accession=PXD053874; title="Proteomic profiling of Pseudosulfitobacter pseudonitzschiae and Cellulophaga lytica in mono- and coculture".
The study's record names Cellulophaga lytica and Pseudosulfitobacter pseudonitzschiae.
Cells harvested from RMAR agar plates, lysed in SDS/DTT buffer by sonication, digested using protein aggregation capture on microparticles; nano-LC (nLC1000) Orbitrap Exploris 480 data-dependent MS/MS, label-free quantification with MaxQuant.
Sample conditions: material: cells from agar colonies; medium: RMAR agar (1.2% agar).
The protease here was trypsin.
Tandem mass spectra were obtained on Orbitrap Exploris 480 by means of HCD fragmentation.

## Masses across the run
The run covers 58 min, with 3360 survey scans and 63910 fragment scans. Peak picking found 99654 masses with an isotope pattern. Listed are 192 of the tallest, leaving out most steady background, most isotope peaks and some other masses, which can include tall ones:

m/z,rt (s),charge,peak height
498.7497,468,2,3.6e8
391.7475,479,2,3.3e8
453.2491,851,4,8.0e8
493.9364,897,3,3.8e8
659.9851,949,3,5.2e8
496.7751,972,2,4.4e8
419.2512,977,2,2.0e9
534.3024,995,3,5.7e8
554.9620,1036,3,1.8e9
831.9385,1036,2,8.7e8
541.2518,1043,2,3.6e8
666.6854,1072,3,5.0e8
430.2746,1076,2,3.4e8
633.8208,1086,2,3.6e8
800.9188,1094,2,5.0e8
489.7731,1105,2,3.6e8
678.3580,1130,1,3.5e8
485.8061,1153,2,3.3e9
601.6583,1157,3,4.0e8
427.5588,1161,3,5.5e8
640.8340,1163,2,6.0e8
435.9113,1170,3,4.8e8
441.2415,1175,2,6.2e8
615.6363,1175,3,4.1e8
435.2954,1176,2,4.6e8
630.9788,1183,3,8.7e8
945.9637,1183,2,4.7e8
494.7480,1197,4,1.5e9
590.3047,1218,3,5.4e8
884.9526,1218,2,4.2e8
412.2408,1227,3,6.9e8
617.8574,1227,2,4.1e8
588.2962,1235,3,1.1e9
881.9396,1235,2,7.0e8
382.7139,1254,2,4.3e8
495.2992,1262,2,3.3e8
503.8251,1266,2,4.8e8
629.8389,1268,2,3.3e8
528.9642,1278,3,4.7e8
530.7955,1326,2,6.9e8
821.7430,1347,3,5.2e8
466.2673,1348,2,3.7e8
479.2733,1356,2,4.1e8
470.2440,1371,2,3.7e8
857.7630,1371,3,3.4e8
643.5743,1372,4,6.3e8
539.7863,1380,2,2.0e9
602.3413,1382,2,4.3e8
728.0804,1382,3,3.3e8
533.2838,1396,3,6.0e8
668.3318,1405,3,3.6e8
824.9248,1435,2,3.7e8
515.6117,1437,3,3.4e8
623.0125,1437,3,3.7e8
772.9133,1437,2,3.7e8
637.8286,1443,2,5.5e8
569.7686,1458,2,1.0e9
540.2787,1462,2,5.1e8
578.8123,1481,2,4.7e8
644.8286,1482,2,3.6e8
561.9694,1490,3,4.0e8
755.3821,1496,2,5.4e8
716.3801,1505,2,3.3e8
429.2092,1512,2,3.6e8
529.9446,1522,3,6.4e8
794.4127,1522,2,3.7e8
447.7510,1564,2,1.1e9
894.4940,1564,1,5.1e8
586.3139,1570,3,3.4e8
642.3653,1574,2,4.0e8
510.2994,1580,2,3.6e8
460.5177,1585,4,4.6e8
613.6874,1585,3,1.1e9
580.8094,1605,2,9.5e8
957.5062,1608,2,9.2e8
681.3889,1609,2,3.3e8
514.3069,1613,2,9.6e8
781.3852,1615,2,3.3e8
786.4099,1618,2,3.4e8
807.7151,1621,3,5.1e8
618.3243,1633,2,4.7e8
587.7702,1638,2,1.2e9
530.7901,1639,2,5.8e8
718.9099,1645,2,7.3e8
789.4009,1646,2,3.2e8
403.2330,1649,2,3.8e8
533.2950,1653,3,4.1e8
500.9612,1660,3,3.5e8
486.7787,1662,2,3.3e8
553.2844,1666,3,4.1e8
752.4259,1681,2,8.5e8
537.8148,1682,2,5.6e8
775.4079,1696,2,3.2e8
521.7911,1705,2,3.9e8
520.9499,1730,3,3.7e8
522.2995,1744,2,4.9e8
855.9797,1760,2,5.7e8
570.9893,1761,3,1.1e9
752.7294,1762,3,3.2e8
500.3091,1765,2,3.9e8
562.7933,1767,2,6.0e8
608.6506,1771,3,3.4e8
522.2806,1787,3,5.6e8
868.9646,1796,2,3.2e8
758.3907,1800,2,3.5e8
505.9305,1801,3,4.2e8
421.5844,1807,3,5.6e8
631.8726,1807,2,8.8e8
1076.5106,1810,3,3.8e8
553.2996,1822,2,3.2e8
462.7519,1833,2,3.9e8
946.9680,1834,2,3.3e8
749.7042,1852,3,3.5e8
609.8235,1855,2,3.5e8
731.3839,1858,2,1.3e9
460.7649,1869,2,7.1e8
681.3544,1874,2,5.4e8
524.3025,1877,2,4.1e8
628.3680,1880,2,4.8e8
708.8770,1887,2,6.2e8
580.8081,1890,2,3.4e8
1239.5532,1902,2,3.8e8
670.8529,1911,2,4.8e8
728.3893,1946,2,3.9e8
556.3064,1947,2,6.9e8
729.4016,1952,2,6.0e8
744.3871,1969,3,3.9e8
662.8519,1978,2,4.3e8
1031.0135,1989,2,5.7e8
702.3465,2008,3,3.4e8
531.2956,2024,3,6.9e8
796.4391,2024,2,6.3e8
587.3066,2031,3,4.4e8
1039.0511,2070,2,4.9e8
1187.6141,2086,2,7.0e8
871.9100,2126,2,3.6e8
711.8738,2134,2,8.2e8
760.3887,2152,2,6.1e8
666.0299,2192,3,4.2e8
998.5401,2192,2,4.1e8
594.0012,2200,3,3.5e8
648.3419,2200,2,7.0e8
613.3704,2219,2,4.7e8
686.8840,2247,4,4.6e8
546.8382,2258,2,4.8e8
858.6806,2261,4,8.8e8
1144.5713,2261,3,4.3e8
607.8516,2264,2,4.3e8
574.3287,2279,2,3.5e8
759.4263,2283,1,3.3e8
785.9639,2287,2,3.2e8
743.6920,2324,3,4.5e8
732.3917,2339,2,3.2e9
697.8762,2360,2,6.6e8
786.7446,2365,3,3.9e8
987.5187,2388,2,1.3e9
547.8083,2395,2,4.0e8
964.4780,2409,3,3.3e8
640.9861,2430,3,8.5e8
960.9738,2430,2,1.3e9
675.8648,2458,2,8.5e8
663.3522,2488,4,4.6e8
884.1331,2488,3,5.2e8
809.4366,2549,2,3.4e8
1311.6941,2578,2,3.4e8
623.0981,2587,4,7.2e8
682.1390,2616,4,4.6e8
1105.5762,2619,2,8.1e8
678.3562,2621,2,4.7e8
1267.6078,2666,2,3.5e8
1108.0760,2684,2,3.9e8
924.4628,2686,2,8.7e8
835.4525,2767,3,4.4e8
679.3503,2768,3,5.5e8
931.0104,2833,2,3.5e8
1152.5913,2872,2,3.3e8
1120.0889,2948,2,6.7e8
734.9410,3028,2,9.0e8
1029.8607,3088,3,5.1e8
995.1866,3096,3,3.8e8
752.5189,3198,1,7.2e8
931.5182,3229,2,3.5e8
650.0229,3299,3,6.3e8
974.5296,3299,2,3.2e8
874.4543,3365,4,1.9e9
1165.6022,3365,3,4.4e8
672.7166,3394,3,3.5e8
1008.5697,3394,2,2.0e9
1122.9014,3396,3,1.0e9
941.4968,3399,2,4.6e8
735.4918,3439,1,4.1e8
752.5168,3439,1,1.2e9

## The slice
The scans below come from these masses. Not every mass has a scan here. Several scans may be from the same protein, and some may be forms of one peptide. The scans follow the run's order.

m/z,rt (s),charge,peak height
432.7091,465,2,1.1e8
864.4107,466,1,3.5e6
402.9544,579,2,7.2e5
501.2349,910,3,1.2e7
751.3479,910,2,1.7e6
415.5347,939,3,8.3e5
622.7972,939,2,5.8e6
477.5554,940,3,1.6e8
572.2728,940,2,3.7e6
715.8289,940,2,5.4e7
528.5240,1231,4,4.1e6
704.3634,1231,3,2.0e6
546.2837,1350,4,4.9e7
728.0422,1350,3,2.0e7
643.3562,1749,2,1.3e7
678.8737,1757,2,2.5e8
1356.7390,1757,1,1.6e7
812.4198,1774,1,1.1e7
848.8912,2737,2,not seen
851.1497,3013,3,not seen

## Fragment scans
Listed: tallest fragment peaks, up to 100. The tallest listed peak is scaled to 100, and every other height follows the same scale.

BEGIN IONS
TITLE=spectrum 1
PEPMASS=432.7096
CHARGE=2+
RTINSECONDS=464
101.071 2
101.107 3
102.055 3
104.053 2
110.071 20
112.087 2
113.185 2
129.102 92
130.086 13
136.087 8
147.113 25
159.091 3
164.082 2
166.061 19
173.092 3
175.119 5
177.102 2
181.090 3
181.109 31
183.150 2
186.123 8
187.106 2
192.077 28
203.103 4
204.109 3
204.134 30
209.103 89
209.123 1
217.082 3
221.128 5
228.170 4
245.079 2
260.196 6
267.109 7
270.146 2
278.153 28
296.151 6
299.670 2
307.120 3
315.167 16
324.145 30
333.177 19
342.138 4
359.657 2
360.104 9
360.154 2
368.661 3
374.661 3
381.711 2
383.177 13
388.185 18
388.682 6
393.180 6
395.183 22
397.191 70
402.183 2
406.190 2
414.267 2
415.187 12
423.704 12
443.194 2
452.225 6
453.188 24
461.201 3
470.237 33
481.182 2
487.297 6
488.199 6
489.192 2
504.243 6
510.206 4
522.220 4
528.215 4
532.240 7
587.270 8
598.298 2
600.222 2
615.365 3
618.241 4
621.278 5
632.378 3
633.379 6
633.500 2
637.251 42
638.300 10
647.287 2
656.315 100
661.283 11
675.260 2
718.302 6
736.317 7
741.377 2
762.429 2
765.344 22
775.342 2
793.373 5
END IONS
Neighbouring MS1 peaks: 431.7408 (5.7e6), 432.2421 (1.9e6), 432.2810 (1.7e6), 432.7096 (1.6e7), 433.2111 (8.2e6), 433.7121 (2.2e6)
Peak assignments:
y1	147.113
y2	204.134
y3	333.177
y4	470.237
y5	656.315
y6	793.373
y6(2+)	397.191
b2	209.103
b3	395.183
b4	532.240
b5	661.283
b6	718.302
b6(2+)	359.657
y1-18	129.102
y1-17	130.086
y2-18	186.123
y2-17	187.106
y3-18	315.167
y4-18	452.225
y5-18	638.300
y6-18(2+)	388.185
y6-17(2+)	388.682
a2	181.109
a4	504.243
p-18(2+)	423.704
internal-HE	267.109
internal-HW-28	296.151
internal-HW	324.145
internal-WHE	453.188
internal-HWH	461.201
internal-WHEG	510.206
K immonium	101.107
E immonium	102.055
H immonium	110.071
W immonium	159.091
Match: AHWHEGK 99%
From: Large ribosomal subunit protein bL32 (rpmF, F0RGR8)

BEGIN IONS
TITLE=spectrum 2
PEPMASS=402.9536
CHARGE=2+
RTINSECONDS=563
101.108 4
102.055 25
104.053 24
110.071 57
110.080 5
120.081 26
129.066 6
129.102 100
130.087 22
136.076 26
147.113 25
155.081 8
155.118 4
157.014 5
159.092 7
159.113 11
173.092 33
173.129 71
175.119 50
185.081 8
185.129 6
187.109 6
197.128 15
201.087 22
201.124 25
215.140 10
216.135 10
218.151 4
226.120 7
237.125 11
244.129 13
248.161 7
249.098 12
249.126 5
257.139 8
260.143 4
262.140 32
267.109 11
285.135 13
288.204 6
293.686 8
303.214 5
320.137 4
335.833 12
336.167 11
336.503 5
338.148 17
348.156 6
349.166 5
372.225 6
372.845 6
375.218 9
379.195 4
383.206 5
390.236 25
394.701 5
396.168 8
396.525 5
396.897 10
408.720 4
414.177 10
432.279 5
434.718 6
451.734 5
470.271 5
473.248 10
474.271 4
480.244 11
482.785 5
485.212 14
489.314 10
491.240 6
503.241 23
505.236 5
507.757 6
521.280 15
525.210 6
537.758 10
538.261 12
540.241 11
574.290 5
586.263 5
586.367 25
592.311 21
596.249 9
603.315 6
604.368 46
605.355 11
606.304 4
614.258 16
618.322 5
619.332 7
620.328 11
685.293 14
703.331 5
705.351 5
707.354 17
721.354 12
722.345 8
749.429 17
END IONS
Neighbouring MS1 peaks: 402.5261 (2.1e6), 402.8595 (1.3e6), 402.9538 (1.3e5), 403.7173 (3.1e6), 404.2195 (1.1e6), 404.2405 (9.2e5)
Peak assignments: -
Match: none found
Some peaks fit a peptide that may have been co-isolated: AEHFEAMKDK/3 at m/z 402.53, with y1 147.113, b2 201.087, y2 262.140, b3 338.148, y3 390.236, b4 485.212, y5 592.311, b5 614.258, b6 685.293, y6 721.354

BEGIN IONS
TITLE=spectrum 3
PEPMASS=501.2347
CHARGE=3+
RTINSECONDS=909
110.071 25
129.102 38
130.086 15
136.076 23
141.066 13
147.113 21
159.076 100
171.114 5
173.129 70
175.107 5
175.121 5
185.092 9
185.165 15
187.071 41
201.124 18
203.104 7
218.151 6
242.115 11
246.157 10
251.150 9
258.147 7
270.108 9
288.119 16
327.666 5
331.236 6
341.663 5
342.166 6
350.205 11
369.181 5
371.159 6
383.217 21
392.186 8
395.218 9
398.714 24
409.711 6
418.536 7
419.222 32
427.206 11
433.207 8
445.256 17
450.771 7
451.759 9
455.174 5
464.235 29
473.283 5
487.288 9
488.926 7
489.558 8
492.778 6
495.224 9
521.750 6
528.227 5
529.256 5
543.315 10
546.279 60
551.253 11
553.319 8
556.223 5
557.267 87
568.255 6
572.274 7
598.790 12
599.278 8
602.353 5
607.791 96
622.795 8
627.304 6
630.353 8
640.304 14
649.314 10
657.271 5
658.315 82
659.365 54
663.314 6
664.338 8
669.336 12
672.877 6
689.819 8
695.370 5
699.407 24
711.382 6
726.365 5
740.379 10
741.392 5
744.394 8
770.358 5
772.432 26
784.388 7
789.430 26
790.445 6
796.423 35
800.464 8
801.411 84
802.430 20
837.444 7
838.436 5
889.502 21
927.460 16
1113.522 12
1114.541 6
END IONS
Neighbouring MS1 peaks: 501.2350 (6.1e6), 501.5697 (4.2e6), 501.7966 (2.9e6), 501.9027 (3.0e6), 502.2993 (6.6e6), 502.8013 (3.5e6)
Peak assignments:
y2	246.157
y3	383.217
y4	546.279
y5	659.365
y6	796.423
y6(2+)	398.714
y7	927.460
y7(2+)	464.235
y9	1113.522
y9(2+)	557.267
y10(2+)	607.791
y11(2+)	658.315
b2	187.071
b3	288.119
y4-17	529.256
y10-18(2+)	598.790
y10-17(2+)	599.278
y11-18(2+)	649.314
b3-18	270.108
b4-18	371.159
a2	159.076
internal-TT-28	175.107
internal-TT-18	185.092
internal-TT	203.104
internal-HL	251.150
internal-GEMH	455.174
H immonium	110.071
Y immonium	136.076
Match: DATTGEMHLYHRA 99%
From: Large ribosomal subunit protein bL32 (rpmF, F0RGR8)

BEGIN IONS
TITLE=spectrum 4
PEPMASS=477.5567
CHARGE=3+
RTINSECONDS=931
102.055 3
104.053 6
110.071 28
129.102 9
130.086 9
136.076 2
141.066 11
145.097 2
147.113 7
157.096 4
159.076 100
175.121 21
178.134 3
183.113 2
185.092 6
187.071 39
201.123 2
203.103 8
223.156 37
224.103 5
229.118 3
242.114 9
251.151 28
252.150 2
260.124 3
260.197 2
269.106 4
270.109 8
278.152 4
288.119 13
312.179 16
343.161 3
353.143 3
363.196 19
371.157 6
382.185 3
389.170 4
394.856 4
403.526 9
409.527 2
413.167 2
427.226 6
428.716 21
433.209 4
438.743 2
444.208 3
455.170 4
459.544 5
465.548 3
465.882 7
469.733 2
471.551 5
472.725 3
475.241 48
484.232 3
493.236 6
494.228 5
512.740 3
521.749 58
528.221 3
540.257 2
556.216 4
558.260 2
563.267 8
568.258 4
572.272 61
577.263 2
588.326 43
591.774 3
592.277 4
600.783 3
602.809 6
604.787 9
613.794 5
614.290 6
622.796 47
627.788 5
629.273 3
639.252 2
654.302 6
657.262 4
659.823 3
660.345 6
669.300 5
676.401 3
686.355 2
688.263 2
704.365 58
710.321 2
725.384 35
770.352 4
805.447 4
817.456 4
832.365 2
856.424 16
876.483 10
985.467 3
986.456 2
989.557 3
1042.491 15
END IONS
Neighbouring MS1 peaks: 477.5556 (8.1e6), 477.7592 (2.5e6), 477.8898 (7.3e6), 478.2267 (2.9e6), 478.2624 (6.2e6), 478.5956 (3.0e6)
Against scan 3, this peptide measures about 71.03 Da lighter. The peaks in common include scan 3's b2 and b3. Shifted by that mass: scan 3's y2 to 175.121 (y1 here), y3 to 312.179 (y2 here), y4 to 475.241 (y3 here), y5 to 588.326 (y4 here), y6 to 725.384 (y5 here).
Peak assignments:
y1	175.121
y2	312.179
y3	475.241
y4	588.326
y5	725.384
y5(2+)	363.196
y6	856.424
y6(2+)	428.716
y7	985.467
y7(2+)	493.236
y8	1042.491
y8(2+)	521.749
y9(2+)	572.272
y10(2+)	622.796
b2	187.071
b3	288.119
b4	389.170
y7-18(2+)	484.232
y8-18(2+)	512.740
y9-18(2+)	563.267
y10-18(2+)	613.794
b3-18	270.109
b4-18	371.157
b7-18	688.263
b8-18(2+)	413.167
a2	159.076
a3	260.124
p-18(3+)	471.551
internal-TT-18	185.092
internal-TT	203.103
internal-HL-28	223.156
internal-HL	251.151
internal-MH	269.106
internal-GEMH	455.170
E immonium	102.055
M immonium	104.053
H immonium	110.071
Y immonium	136.076
y10-18(2+) isotope	614.290
Match: DATTGEMHLYHR 99%
From: Large ribosomal subunit protein bL32 (rpmF, F0RGR8)
Apparently also in the isolation window: LDNTLAESNKLSK/3 at m/z 478.26, with y1 147.113, b2 229.118, b3 343.161, b4 444.208, y6 676.401, y7 805.447, y8 876.483, y9 989.557

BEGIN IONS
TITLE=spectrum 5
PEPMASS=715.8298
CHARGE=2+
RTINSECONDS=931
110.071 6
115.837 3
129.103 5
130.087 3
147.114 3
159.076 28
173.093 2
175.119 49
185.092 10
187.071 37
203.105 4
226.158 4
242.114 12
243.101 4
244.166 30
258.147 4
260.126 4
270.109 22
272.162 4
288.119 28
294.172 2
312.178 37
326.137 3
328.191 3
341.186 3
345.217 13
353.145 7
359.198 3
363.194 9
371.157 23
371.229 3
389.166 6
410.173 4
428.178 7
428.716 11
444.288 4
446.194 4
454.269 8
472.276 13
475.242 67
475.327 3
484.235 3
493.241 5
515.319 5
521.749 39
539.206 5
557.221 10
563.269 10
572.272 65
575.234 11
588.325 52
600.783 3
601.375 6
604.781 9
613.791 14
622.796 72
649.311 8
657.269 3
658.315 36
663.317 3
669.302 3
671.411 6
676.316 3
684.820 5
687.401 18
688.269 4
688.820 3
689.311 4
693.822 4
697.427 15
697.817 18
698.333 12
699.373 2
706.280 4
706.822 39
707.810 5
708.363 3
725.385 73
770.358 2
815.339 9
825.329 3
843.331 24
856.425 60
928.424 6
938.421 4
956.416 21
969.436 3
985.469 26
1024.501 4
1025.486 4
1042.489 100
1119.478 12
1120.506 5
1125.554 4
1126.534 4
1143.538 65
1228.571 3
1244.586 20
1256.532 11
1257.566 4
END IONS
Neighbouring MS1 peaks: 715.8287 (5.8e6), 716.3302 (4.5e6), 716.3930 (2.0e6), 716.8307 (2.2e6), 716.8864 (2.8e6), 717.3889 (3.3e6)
Same neutral mass as scan 4, in a different charge state and at about the same time. Shared peaks include that scan's y6, y6(2+), y7, y7(2+), y8, y8(2+), y9(2+) and y10(2+).
Peak assignments:
y1	175.119
y2	312.178
y3	475.242
y4	588.325
y5	725.385
y6	856.425
y6(2+)	428.716
y7	985.469
y7(2+)	493.241
y8	1042.489
y8(2+)	521.749
y9	1143.538
y9(2+)	572.272
y10	1244.586
y10(2+)	622.796
y11(2+)	658.315
b2	187.071
b3	288.119
b4	389.166
b6	575.234
b8	843.331
b9	956.416
b10	1119.478
b11	1256.532
y5-17	708.363
y7-18(2+)	484.235
y9-18(2+)	563.269
y10-18(2+)	613.791
y11-18(2+)	649.311
b3-18	270.109
b4-18	371.157
b5-18	428.178
b6-18	557.221
a2	159.076
a3	260.126
a8	815.339
a9	928.424
p-18(2+)	706.822
internal-AT	173.093
internal-TT-18	185.092
internal-TT	203.105
H immonium	110.071
Match: DATTGEMHLYHR 99%
From: Large ribosomal subunit protein bL32 (rpmF, F0RGR8)

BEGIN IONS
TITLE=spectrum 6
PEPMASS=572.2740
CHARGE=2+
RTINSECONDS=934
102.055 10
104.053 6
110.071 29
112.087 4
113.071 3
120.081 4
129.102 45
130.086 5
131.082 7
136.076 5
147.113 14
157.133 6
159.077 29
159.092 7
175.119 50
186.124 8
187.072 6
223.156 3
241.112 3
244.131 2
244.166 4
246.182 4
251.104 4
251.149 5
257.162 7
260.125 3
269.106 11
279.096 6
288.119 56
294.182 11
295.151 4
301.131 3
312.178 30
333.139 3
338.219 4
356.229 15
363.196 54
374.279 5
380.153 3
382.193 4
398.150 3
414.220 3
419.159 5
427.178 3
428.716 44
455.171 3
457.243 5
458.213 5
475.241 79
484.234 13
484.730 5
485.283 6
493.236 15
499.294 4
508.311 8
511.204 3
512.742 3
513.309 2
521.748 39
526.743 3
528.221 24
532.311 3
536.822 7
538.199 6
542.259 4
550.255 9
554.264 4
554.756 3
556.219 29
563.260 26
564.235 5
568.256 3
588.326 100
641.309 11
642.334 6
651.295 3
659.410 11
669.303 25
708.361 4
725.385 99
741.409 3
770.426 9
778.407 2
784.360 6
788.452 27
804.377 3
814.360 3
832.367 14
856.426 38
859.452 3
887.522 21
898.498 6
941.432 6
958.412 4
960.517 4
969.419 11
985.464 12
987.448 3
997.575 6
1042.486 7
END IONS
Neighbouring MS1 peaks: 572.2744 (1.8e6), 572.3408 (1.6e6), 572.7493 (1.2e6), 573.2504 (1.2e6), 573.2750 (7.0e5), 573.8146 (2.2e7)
Relative to scan 5, this peptide measures about 287.11 Da lighter. The two peak together, so the shorter may have broken off the longer in the ion source. Recurring here: scan 5's y4, y5, y6, y6(2+), y7, y7(2+), y8 and y8(2+). Moved by the same mass: scan 5's b6 to 288.119 (b3 here), b8 to 556.219 (b5 here), b9 to 669.303 (b6 here), b10 to 832.367 (b7 here), b11 to 969.419 (b8 here).
Peak assignments:
y1	175.119
y2	312.178
y3	475.241
y4	588.326
y5	725.385
y5(2+)	363.196
y6	856.426
y6(2+)	428.716
y7	985.464
y7(2+)	493.236
y8	1042.486
y8(2+)	521.748
b2	159.077
b3	288.119
b4	419.159
b5	556.219
b6	669.303
b7	832.367
b8	969.419
y2-17	295.151
y3-17	458.213
y5-17	708.361
y7-18(2+)	484.234
y7-17(2+)	484.730
y8-18(2+)	512.742
b6-18	651.295
b7-18	814.360
a2	131.082
a3	260.125
a5	528.221
a6	641.309
a8	941.432
internal-GE	187.072
internal-HL-28	223.156
internal-MH-28	241.112
internal-HL	251.149
internal-MH	269.106
internal-YH	301.131
internal-MHL	382.193
internal-EMH	398.150
internal-GEMH	455.171
E immonium	102.055
M immonium	104.053
H immonium	110.071
R-17 immonium	112.087
Y immonium	136.076
Match: TGEMHLYHR 99%
From: Large ribosomal subunit protein bL32 (rpmF, F0RGR8)

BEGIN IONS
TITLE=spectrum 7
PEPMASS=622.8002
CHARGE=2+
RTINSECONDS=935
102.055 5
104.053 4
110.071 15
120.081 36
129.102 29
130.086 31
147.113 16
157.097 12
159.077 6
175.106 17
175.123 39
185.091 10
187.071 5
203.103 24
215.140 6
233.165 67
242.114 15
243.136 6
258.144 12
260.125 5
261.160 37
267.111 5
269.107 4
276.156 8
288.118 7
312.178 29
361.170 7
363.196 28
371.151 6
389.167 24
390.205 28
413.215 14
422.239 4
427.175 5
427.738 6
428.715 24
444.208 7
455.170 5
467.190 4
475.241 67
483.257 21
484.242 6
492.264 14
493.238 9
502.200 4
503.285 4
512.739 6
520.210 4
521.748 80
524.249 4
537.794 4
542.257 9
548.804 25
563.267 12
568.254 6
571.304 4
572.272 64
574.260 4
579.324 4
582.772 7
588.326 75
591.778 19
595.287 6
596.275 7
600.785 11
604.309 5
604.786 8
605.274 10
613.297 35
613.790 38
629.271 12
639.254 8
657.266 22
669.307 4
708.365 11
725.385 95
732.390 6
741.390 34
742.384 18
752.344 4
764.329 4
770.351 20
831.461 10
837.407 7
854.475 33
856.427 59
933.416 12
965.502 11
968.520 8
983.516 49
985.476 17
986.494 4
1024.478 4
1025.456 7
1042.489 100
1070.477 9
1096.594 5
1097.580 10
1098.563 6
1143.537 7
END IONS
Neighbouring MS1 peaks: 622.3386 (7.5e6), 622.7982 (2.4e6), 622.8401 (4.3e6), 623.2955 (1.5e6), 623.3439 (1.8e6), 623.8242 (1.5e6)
Against scan 6, this peptide measures about 101.05 Da heavier. The two peak together, so the shorter may have broken off the longer in the ion source. Recurring here: scan 6's y5, y5(2+), y6, y6(2+), y7, y7(2+), y8 and y8(2+). Shifted by that mass: that scan's b2 to 260.125 (b3 here), b3 to 389.167 (b4 here), b4 to 520.210 (b5 here), b5 to 657.266 (b6 here), b6 to 770.351 (b7 here).
Peak assignments:
y2	312.178
y3	475.241
y4	588.326
y5	725.385
y5(2+)	363.196
y6	856.427
y6(2+)	428.715
y7	985.476
y7(2+)	493.238
y8	1042.489
y8(2+)	521.748
y9	1143.537
y9(2+)	572.272
b2	203.103
b3	260.125
b4	389.167
b5	520.210
b6	657.266
b7	770.351
b8	933.416
b9	1070.477
y4-17	571.304
y5-17	708.365
y8-18	1024.478
y8-17	1025.456
y8-18(2+)	512.739
y9-18(2+)	563.267
b2-18	185.091
b3-18	242.114
b5-18	502.200
b6-18	639.254
b7-18	752.344
a2	175.106
a4	361.170
a6	629.271
p-18(2+)	613.790
internal-TG	159.077
internal-GE	187.071
internal-MH	269.107
internal-TGE	288.118
internal-GEMH	455.170
E immonium	102.055
M immonium	104.053
H immonium	110.071
Match: TTGEMHLYHR 99%
From: Large ribosomal subunit protein bL32 (rpmF, F0RGR8)

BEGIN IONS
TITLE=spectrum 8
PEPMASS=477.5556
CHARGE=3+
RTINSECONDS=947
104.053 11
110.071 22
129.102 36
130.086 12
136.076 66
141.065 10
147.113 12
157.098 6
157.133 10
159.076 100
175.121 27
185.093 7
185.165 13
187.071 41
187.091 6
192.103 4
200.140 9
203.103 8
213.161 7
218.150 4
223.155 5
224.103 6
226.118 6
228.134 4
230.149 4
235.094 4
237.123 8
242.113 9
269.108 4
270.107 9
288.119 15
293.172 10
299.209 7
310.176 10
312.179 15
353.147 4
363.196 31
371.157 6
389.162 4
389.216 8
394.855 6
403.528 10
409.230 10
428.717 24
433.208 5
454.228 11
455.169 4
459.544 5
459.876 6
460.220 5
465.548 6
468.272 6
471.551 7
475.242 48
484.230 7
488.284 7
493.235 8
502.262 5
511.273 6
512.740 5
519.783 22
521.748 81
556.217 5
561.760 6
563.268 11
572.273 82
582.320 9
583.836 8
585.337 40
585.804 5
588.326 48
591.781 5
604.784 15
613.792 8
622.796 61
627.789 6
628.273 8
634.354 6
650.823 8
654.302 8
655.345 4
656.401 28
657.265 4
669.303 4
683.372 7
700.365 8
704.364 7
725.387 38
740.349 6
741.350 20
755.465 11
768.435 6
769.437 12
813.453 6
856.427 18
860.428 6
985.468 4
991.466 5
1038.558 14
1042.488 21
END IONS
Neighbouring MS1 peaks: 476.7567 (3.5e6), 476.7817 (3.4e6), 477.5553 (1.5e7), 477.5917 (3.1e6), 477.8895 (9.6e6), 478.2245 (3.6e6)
The same neutral mass as scan 5, in a different charge state and at about the same time. Recurring here: scan 5's y6, y6(2+), y7, y7(2+), y8, y8(2+), y9(2+) and y10(2+).
Peak assignments:
y1	175.121
y2	312.179
y3	475.242
y4	588.326
y5	725.387
y5(2+)	363.196
y6	856.427
y6(2+)	428.717
y7	985.468
y7(2+)	493.235
y8	1042.488
y8(2+)	521.748
y9(2+)	572.273
y10(2+)	622.796
b2	187.071
b3	288.119
y7-18(2+)	484.230
y8-18(2+)	512.740
y9-18(2+)	563.268
y10-18(2+)	613.792
b3-18	270.107
b4-18	371.157
a2	159.076
p-18(3+)	471.551
internal-TT-18	185.093
internal-TT	203.103
internal-MH	269.108
internal-GEMH	455.169
M immonium	104.053
H immonium	110.071
Y immonium	136.076
Match: DATTGEMHLYHR 99%
From: Large ribosomal subunit protein bL32 (rpmF, F0RGR8)

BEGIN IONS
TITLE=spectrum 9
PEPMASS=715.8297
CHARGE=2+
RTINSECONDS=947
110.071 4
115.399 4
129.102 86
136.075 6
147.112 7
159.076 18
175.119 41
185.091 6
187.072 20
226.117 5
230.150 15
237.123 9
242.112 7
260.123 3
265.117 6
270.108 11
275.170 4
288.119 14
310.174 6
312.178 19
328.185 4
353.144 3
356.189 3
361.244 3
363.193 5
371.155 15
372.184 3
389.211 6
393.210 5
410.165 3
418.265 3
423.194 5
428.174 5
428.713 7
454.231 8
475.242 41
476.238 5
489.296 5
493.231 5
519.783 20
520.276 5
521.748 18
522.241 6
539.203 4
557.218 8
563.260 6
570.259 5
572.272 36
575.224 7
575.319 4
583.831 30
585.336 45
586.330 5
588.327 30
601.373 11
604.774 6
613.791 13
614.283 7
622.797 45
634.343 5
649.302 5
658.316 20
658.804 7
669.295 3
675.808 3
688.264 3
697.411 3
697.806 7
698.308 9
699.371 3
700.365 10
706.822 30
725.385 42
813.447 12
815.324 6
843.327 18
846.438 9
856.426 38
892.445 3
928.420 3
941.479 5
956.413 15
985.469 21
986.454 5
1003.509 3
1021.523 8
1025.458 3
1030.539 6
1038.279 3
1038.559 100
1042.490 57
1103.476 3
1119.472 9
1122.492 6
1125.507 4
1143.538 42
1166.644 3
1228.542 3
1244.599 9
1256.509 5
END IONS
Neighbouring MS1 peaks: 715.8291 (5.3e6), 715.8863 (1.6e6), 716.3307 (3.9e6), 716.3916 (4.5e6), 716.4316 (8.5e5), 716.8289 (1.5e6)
Same neutral mass as scan 8, in a different charge state and at about the same time. Recurring here: scan 8's y5, y6, y6(2+), y7, y8, y8(2+), y9(2+) and y10(2+).
Peak assignments:
y1	175.119
y2	312.178
y3	475.242
y4	588.327
y5	725.385
y6	856.426
y6(2+)	428.713
y7	985.469
y8	1042.490
y8(2+)	521.748
y9	1143.538
y9(2+)	572.272
y10(2+)	622.797
y11(2+)	658.316
b2	187.072
b3	288.119
b8	843.327
b9	956.413
b10	1119.472
y8-17	1025.458
y10-18(2+)	613.791
y10-17(2+)	614.283
b3-18	270.108
b4-18	371.155
b5-18	428.174
b6-18	557.218
b7-18	688.264
a2	159.076
a3	260.123
a9	928.420
p-18(2+)	706.822
H immonium	110.071
Y immonium	136.075
Match: DATTGEMHLYHR 99%
From: Large ribosomal subunit protein bL32 (rpmF, F0RGR8)
Apparently also in the isolation window: YTKPQLDPVNGAK/2 at m/z 715.89, with y1 147.112, b2 265.117, y3 275.170, y6 585.336, y7 700.365, y8 813.447, b7 846.438, y10 1038.559

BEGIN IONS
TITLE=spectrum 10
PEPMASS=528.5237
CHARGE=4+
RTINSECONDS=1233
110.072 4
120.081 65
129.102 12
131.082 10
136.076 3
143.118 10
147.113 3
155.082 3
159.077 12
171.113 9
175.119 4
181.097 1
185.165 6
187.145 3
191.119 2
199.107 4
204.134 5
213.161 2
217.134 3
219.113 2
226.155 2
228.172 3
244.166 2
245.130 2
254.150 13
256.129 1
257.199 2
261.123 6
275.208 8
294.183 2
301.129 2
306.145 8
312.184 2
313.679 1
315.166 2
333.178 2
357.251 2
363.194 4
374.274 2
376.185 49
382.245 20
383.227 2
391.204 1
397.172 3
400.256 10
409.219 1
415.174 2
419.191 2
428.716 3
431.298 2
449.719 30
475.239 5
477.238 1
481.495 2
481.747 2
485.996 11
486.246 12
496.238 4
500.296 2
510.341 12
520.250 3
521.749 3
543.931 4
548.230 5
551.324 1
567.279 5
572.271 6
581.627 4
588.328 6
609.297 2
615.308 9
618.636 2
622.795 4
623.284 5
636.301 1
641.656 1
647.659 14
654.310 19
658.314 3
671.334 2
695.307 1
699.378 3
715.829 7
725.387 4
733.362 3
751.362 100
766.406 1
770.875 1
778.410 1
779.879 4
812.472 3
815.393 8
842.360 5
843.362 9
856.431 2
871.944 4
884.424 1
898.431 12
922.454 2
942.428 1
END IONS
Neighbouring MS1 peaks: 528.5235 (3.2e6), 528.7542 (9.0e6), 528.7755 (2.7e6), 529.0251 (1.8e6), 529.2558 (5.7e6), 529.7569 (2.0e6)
Against scan 4, the neutral mass is about 680.42 Da heavier. Recurring here: that scan's y4, y5, y5(2+), y6, y6(2+), y8(2+), y9(2+) and y10(2+).
Peak assignments:
y1	175.119
y3	475.239
y4	588.328
y5	725.387
y5(2+)	363.194
y6	856.431
y6(2+)	428.716
y8(2+)	521.749
y9(2+)	572.271
y10(2+)	622.795
y11(2+)	658.314
y12(2+)	715.829
y13(2+)	779.879
y13(3+)	520.250
y14(2+)	815.393
y14(3+)	543.931
y15(2+)	871.944
y15(3+)	581.627
y16(2+)	922.454
y16(3+)	615.308
y17(3+)	647.659
y17(4+)	485.996
y18(3+)	671.334
b2	171.113
y13-18(2+)	770.875
a2	143.118
H immonium	110.072
Y immonium	136.076
y17(4+) isotope	486.246
Match: VAPTIAKDATTGEMHLYHR 99%
From: Large ribosomal subunit protein bL32 (rpmF, F0RGR8)

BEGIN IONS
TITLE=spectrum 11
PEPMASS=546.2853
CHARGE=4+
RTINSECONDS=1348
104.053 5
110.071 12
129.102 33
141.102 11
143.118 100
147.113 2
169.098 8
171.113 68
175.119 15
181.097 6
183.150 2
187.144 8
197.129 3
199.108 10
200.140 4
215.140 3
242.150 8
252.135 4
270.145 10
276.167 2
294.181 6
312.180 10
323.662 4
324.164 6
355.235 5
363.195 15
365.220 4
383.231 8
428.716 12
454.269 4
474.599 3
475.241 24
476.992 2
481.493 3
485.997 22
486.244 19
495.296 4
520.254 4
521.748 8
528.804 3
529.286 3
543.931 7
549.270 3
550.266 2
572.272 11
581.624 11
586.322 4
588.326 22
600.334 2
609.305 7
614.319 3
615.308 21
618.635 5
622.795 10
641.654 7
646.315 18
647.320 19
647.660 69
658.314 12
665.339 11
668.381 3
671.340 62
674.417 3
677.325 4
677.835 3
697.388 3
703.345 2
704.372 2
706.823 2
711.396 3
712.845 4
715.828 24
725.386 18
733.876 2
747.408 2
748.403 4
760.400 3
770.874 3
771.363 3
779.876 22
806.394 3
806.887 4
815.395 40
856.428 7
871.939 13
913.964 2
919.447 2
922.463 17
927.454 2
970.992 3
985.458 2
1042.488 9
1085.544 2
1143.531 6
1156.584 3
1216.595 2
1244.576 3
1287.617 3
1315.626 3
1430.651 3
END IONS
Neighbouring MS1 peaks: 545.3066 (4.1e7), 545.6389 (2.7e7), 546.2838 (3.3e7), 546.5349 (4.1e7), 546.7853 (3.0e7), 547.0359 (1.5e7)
Compared with scan 10, the neutral mass is about 71.05 Da heavier. Recurring here: scan 10's y14(3+), y15(2+), y15(3+), y16(2+), y16(3+), y17(3+), y17(4+) and y18(3+).
Peak assignments:
y1	175.119
y2	312.180
y3	475.241
y4	588.326
y5	725.386
y5(2+)	363.195
y6	856.428
y6(2+)	428.716
y7	985.458
y8	1042.488
y8(2+)	521.748
y9	1143.531
y9(2+)	572.272
y10	1244.576
y10(2+)	622.795
y11	1315.626
y11(2+)	658.314
y12	1430.651
y12(2+)	715.828
y13(2+)	779.876
y13(3+)	520.254
y14(2+)	815.395
y14(3+)	543.931
y15(2+)	871.939
y15(3+)	581.624
y16(2+)	922.463
y16(3+)	615.308
y17(2+)	970.992
y17(3+)	647.660
y17(4+)	485.997
y18(3+)	671.340
b2	171.113
b3	242.150
y12-18(2+)	706.823
y13-18(2+)	770.874
y13-17(2+)	771.363
y14-18(2+)	806.394
y14-17(2+)	806.887
b18-17(2+)	927.454
a2	143.118
internal-AP-28	141.102
internal-AP	169.098
internal-PT-18	181.097
internal-TI-28	187.144
internal-TI-18	197.129
internal-PT	199.108
internal-AK	200.140
internal-TI	215.140
internal-APT-18	252.135
internal-APT	270.145
internal-APTI	383.231
M immonium	104.053
H immonium	110.071
y17(4+) isotope	486.244
Match: AVAPTIAKDATTGEMHLYHR 99%
From: Large ribosomal subunit protein bL32 (rpmF, F0RGR8)

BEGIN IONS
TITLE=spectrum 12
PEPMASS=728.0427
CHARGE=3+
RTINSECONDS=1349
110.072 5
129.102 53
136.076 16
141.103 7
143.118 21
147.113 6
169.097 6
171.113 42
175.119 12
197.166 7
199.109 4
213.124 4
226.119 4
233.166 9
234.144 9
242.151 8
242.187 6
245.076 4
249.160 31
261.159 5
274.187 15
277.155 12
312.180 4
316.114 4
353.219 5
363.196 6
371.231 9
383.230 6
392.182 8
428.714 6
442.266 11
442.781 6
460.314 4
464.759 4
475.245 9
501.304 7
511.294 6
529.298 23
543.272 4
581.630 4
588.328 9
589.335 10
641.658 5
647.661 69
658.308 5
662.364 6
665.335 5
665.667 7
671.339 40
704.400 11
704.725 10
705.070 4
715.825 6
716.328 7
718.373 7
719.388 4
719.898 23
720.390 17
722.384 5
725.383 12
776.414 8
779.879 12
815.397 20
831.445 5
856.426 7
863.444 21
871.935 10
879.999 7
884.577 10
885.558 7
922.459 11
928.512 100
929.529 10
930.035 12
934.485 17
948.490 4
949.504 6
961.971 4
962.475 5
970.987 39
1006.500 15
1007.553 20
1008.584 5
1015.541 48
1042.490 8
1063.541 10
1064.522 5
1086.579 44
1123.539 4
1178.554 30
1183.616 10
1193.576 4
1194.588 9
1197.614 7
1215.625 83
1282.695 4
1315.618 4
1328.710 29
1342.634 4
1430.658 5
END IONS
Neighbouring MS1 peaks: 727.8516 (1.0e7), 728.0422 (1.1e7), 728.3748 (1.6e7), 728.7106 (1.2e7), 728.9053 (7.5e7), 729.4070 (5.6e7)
Same neutral mass as scan 11, in a different charge state and at about the same time. Recurring here: that scan's y12(2+), y13(2+), y14(2+), y15(2+), y16(2+), y17(2+), y17(3+) and y18(3+).
Peak assignments:
y1	175.119
y2	312.180
y3	475.245
y4	588.328
y5	725.383
y5(2+)	363.196
y6	856.426
y6(2+)	428.714
y8	1042.490
y11	1315.618
y11(2+)	658.308
y12	1430.658
y12(2+)	715.825
y13(2+)	779.879
y14(2+)	815.397
y15(2+)	871.935
y16(2+)	922.459
y17(2+)	970.987
y17(3+)	647.661
y18(2+)	1006.500
y18(3+)	671.339
b2	171.113
b3	242.151
y17-18(2+)	961.971
y17-17(2+)	962.475
b11-18(2+)	511.294
a2	143.118
internal-APTI	383.230
H immonium	110.072
Y immonium	136.076
y12(2+) isotope	716.328
Match: AVAPTIAKDATTGEMHLYHR 99%
From: Large ribosomal subunit protein bL32 (rpmF, F0RGR8)
Apparently also in the isolation window: KIEASPIESVEVR/2 at m/z 728.91, with b2 242.187, y2 274.187, b3 371.231, b4 442.266, b5 529.298, y5 589.335, y6 718.373, y8 928.512, y9 1015.541, y10 1086.579, b11 1183.616, y11 1215.625, b12 1282.695, y12 1328.710

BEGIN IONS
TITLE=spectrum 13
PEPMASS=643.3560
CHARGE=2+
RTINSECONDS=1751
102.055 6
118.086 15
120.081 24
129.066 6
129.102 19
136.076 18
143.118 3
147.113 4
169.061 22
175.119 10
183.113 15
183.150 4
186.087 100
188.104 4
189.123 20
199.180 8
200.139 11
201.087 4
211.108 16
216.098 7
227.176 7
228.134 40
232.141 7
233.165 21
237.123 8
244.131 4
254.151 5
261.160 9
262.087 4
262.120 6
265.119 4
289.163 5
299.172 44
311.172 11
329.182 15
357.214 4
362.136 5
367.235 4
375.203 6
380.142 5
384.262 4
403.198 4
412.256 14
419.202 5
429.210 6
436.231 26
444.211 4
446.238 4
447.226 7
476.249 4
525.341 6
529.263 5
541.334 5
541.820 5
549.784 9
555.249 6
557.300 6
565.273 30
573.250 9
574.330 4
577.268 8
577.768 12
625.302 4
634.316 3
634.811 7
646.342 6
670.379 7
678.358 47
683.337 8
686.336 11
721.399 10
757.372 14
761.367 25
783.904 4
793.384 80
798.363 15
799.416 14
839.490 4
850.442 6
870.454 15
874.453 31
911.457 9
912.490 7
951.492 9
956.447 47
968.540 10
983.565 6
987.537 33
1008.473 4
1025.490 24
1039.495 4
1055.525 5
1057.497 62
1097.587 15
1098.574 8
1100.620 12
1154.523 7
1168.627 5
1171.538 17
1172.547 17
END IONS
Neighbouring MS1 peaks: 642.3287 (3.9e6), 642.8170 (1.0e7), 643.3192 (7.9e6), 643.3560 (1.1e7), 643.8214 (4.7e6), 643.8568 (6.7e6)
Peak assignments:
y1	118.086
y2	189.123
y6	646.342
y7	761.367
y8	874.453
y9	987.537
y10	1100.620
b2	186.087
b3	299.172
b4	412.256
b5	525.341
b9	968.540
b10	1097.587
b11	1168.627
b2-17	169.061
a4	384.262
internal-KAE-18	311.172
internal-KAE	329.182
internal-IDK	357.214
internal-DKAE	444.211
E immonium	102.055
Match: GQILIDKAEEAV 99%
From: Large ribosomal subunit protein bL32 (rpmF, F0RGR8)

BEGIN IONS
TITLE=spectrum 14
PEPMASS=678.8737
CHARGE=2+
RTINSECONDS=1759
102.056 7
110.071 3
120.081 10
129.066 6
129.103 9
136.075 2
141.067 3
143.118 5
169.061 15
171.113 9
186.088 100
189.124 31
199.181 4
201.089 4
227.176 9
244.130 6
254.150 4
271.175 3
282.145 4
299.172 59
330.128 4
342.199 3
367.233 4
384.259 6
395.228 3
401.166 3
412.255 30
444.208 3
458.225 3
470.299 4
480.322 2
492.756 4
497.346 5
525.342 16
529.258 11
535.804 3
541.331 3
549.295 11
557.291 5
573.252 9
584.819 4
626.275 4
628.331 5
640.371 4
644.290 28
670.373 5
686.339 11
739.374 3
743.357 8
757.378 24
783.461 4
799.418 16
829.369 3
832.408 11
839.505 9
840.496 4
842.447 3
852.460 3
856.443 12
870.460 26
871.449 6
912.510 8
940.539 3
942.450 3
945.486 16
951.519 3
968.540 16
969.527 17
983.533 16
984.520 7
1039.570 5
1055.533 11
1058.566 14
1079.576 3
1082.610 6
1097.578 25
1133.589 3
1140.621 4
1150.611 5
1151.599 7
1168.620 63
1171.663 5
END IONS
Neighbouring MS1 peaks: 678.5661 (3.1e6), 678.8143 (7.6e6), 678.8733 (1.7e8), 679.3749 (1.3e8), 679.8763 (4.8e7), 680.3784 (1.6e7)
Compared with scan 13, the neutral mass is about 71.04 Da heavier. The peaks in common include that scan's b2, b3, b4, b5, b9, b10 and b11. Moved by the same mass: scan 13's y1 to 189.124 (y2 here), y7 to 832.408 (y8 here), y8 to 945.486 (y9 here), y9 to 1058.566 (y10 here), y10 to 1171.663 (y11 here).
Peak assignments:
y2	189.124
y8	832.408
y9	945.486
y10	1058.566
y11	1171.663
b2	186.088
b3	299.172
b4	412.255
b5	525.342
b6	640.371
b8	839.505
b9	968.540
b10	1097.578
b10(2+)	549.295
b11	1168.620
b11(2+)	584.819
y2-18	171.113
b2-17	169.061
b3-17	282.145
b4-17	395.228
b9-17	951.519
b10-18	1079.576
b11-18	1150.611
b11-17	1151.599
a3	271.175
a4	384.259
a5	497.346
a11	1140.621
internal-IL-28	199.181
internal-AE	201.089
internal-IL	227.176
internal-DK	244.130
internal-AEE	330.128
internal-AEEA	401.166
internal-DKAE	444.208
internal-KAEE	458.225
internal-LIDK	470.299
E immonium	102.056
Match: GQILIDKAEEAVA 99%
From: Large ribosomal subunit protein bL32 (rpmF, F0RGR8)

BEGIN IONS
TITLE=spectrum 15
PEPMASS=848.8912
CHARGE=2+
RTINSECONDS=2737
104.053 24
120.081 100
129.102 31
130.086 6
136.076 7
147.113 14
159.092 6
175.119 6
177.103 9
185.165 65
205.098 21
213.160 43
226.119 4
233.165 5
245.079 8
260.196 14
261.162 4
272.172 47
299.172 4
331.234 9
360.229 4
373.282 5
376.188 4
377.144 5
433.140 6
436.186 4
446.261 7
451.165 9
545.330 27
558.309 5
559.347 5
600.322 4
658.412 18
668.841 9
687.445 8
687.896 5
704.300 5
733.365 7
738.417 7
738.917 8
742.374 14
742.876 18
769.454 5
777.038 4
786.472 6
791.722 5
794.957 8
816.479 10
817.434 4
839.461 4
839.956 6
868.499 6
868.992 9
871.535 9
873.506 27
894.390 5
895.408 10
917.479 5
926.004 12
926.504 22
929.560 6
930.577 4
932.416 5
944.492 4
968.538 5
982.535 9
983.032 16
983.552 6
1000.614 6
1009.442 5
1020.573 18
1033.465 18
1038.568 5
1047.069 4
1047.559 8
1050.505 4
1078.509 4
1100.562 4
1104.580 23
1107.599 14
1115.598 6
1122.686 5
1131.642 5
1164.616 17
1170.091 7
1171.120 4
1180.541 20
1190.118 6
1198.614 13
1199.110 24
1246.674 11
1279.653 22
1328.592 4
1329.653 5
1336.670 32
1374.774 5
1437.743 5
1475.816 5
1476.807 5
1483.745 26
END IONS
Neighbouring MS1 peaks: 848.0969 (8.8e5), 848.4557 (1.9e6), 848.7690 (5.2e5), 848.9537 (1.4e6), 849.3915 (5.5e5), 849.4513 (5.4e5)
Peak assignments:
y1	175.119
y2	272.172
y6	704.300
y8	932.416
y9	1033.465
y10	1180.541
b3-18	226.119
a2	129.102
internal-MEGD	433.140
M immonium	104.053
F immonium	120.081
W immonium	159.092
Match: VGSSWFTDLMEGDPR 75%
From: RagB/SusD domain-containing protein (Celly_1215, F0RG77), if the peptide is right

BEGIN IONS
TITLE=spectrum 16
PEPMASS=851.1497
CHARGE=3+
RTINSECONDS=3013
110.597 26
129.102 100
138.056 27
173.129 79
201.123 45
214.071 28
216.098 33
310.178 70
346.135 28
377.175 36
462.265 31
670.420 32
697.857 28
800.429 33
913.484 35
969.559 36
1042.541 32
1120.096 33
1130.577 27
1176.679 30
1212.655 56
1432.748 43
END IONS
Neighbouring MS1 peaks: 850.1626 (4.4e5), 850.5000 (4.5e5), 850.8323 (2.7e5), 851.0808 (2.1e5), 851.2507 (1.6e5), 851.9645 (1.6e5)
Peak assignments: -
Match: unidentified

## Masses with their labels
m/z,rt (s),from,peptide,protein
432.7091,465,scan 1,AHWHEGK,rpmF
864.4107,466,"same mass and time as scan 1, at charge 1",AHWHEGK,rpmF
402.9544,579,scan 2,not assigned,-
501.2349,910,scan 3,DATTGEMHLYHRA,rpmF
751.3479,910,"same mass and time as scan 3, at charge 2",DATTGEMHLYHRA,rpmF
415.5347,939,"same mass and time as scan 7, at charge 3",TTGEMHLYHR,rpmF
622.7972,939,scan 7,TTGEMHLYHR,rpmF
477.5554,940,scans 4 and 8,DATTGEMHLYHR,rpmF
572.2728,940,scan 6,TGEMHLYHR,rpmF
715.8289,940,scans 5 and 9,DATTGEMHLYHR,rpmF
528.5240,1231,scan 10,VAPTIAKDATTGEMHLYHR,rpmF
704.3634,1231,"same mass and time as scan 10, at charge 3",VAPTIAKDATTGEMHLYHR,rpmF
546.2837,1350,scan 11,AVAPTIAKDATTGEMHLYHR,rpmF
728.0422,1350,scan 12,AVAPTIAKDATTGEMHLYHR,rpmF
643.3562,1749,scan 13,GQILIDKAEEAV,rpmF
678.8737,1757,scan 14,GQILIDKAEEAVA,rpmF
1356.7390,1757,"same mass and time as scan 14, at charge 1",GQILIDKAEEAVA,rpmF
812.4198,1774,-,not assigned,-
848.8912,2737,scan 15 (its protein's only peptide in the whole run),VGSSWFTDLMEGDPR (uncertain),"RagB/SusD domain-containing protein (F0RG77), if the peptide is right (rests on one peptide)"
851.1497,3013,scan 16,not assigned,-

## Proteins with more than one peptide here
- Scans 1, 3, 4, 5, 6, 7, 8, 9, 10, 11, 12, 13 and 14: 9 peptides of Large ribosomal subunit protein bL32 (rpmF, F0RGR8). These scans cover residues 22-48 and 53-65 of its 65 residues.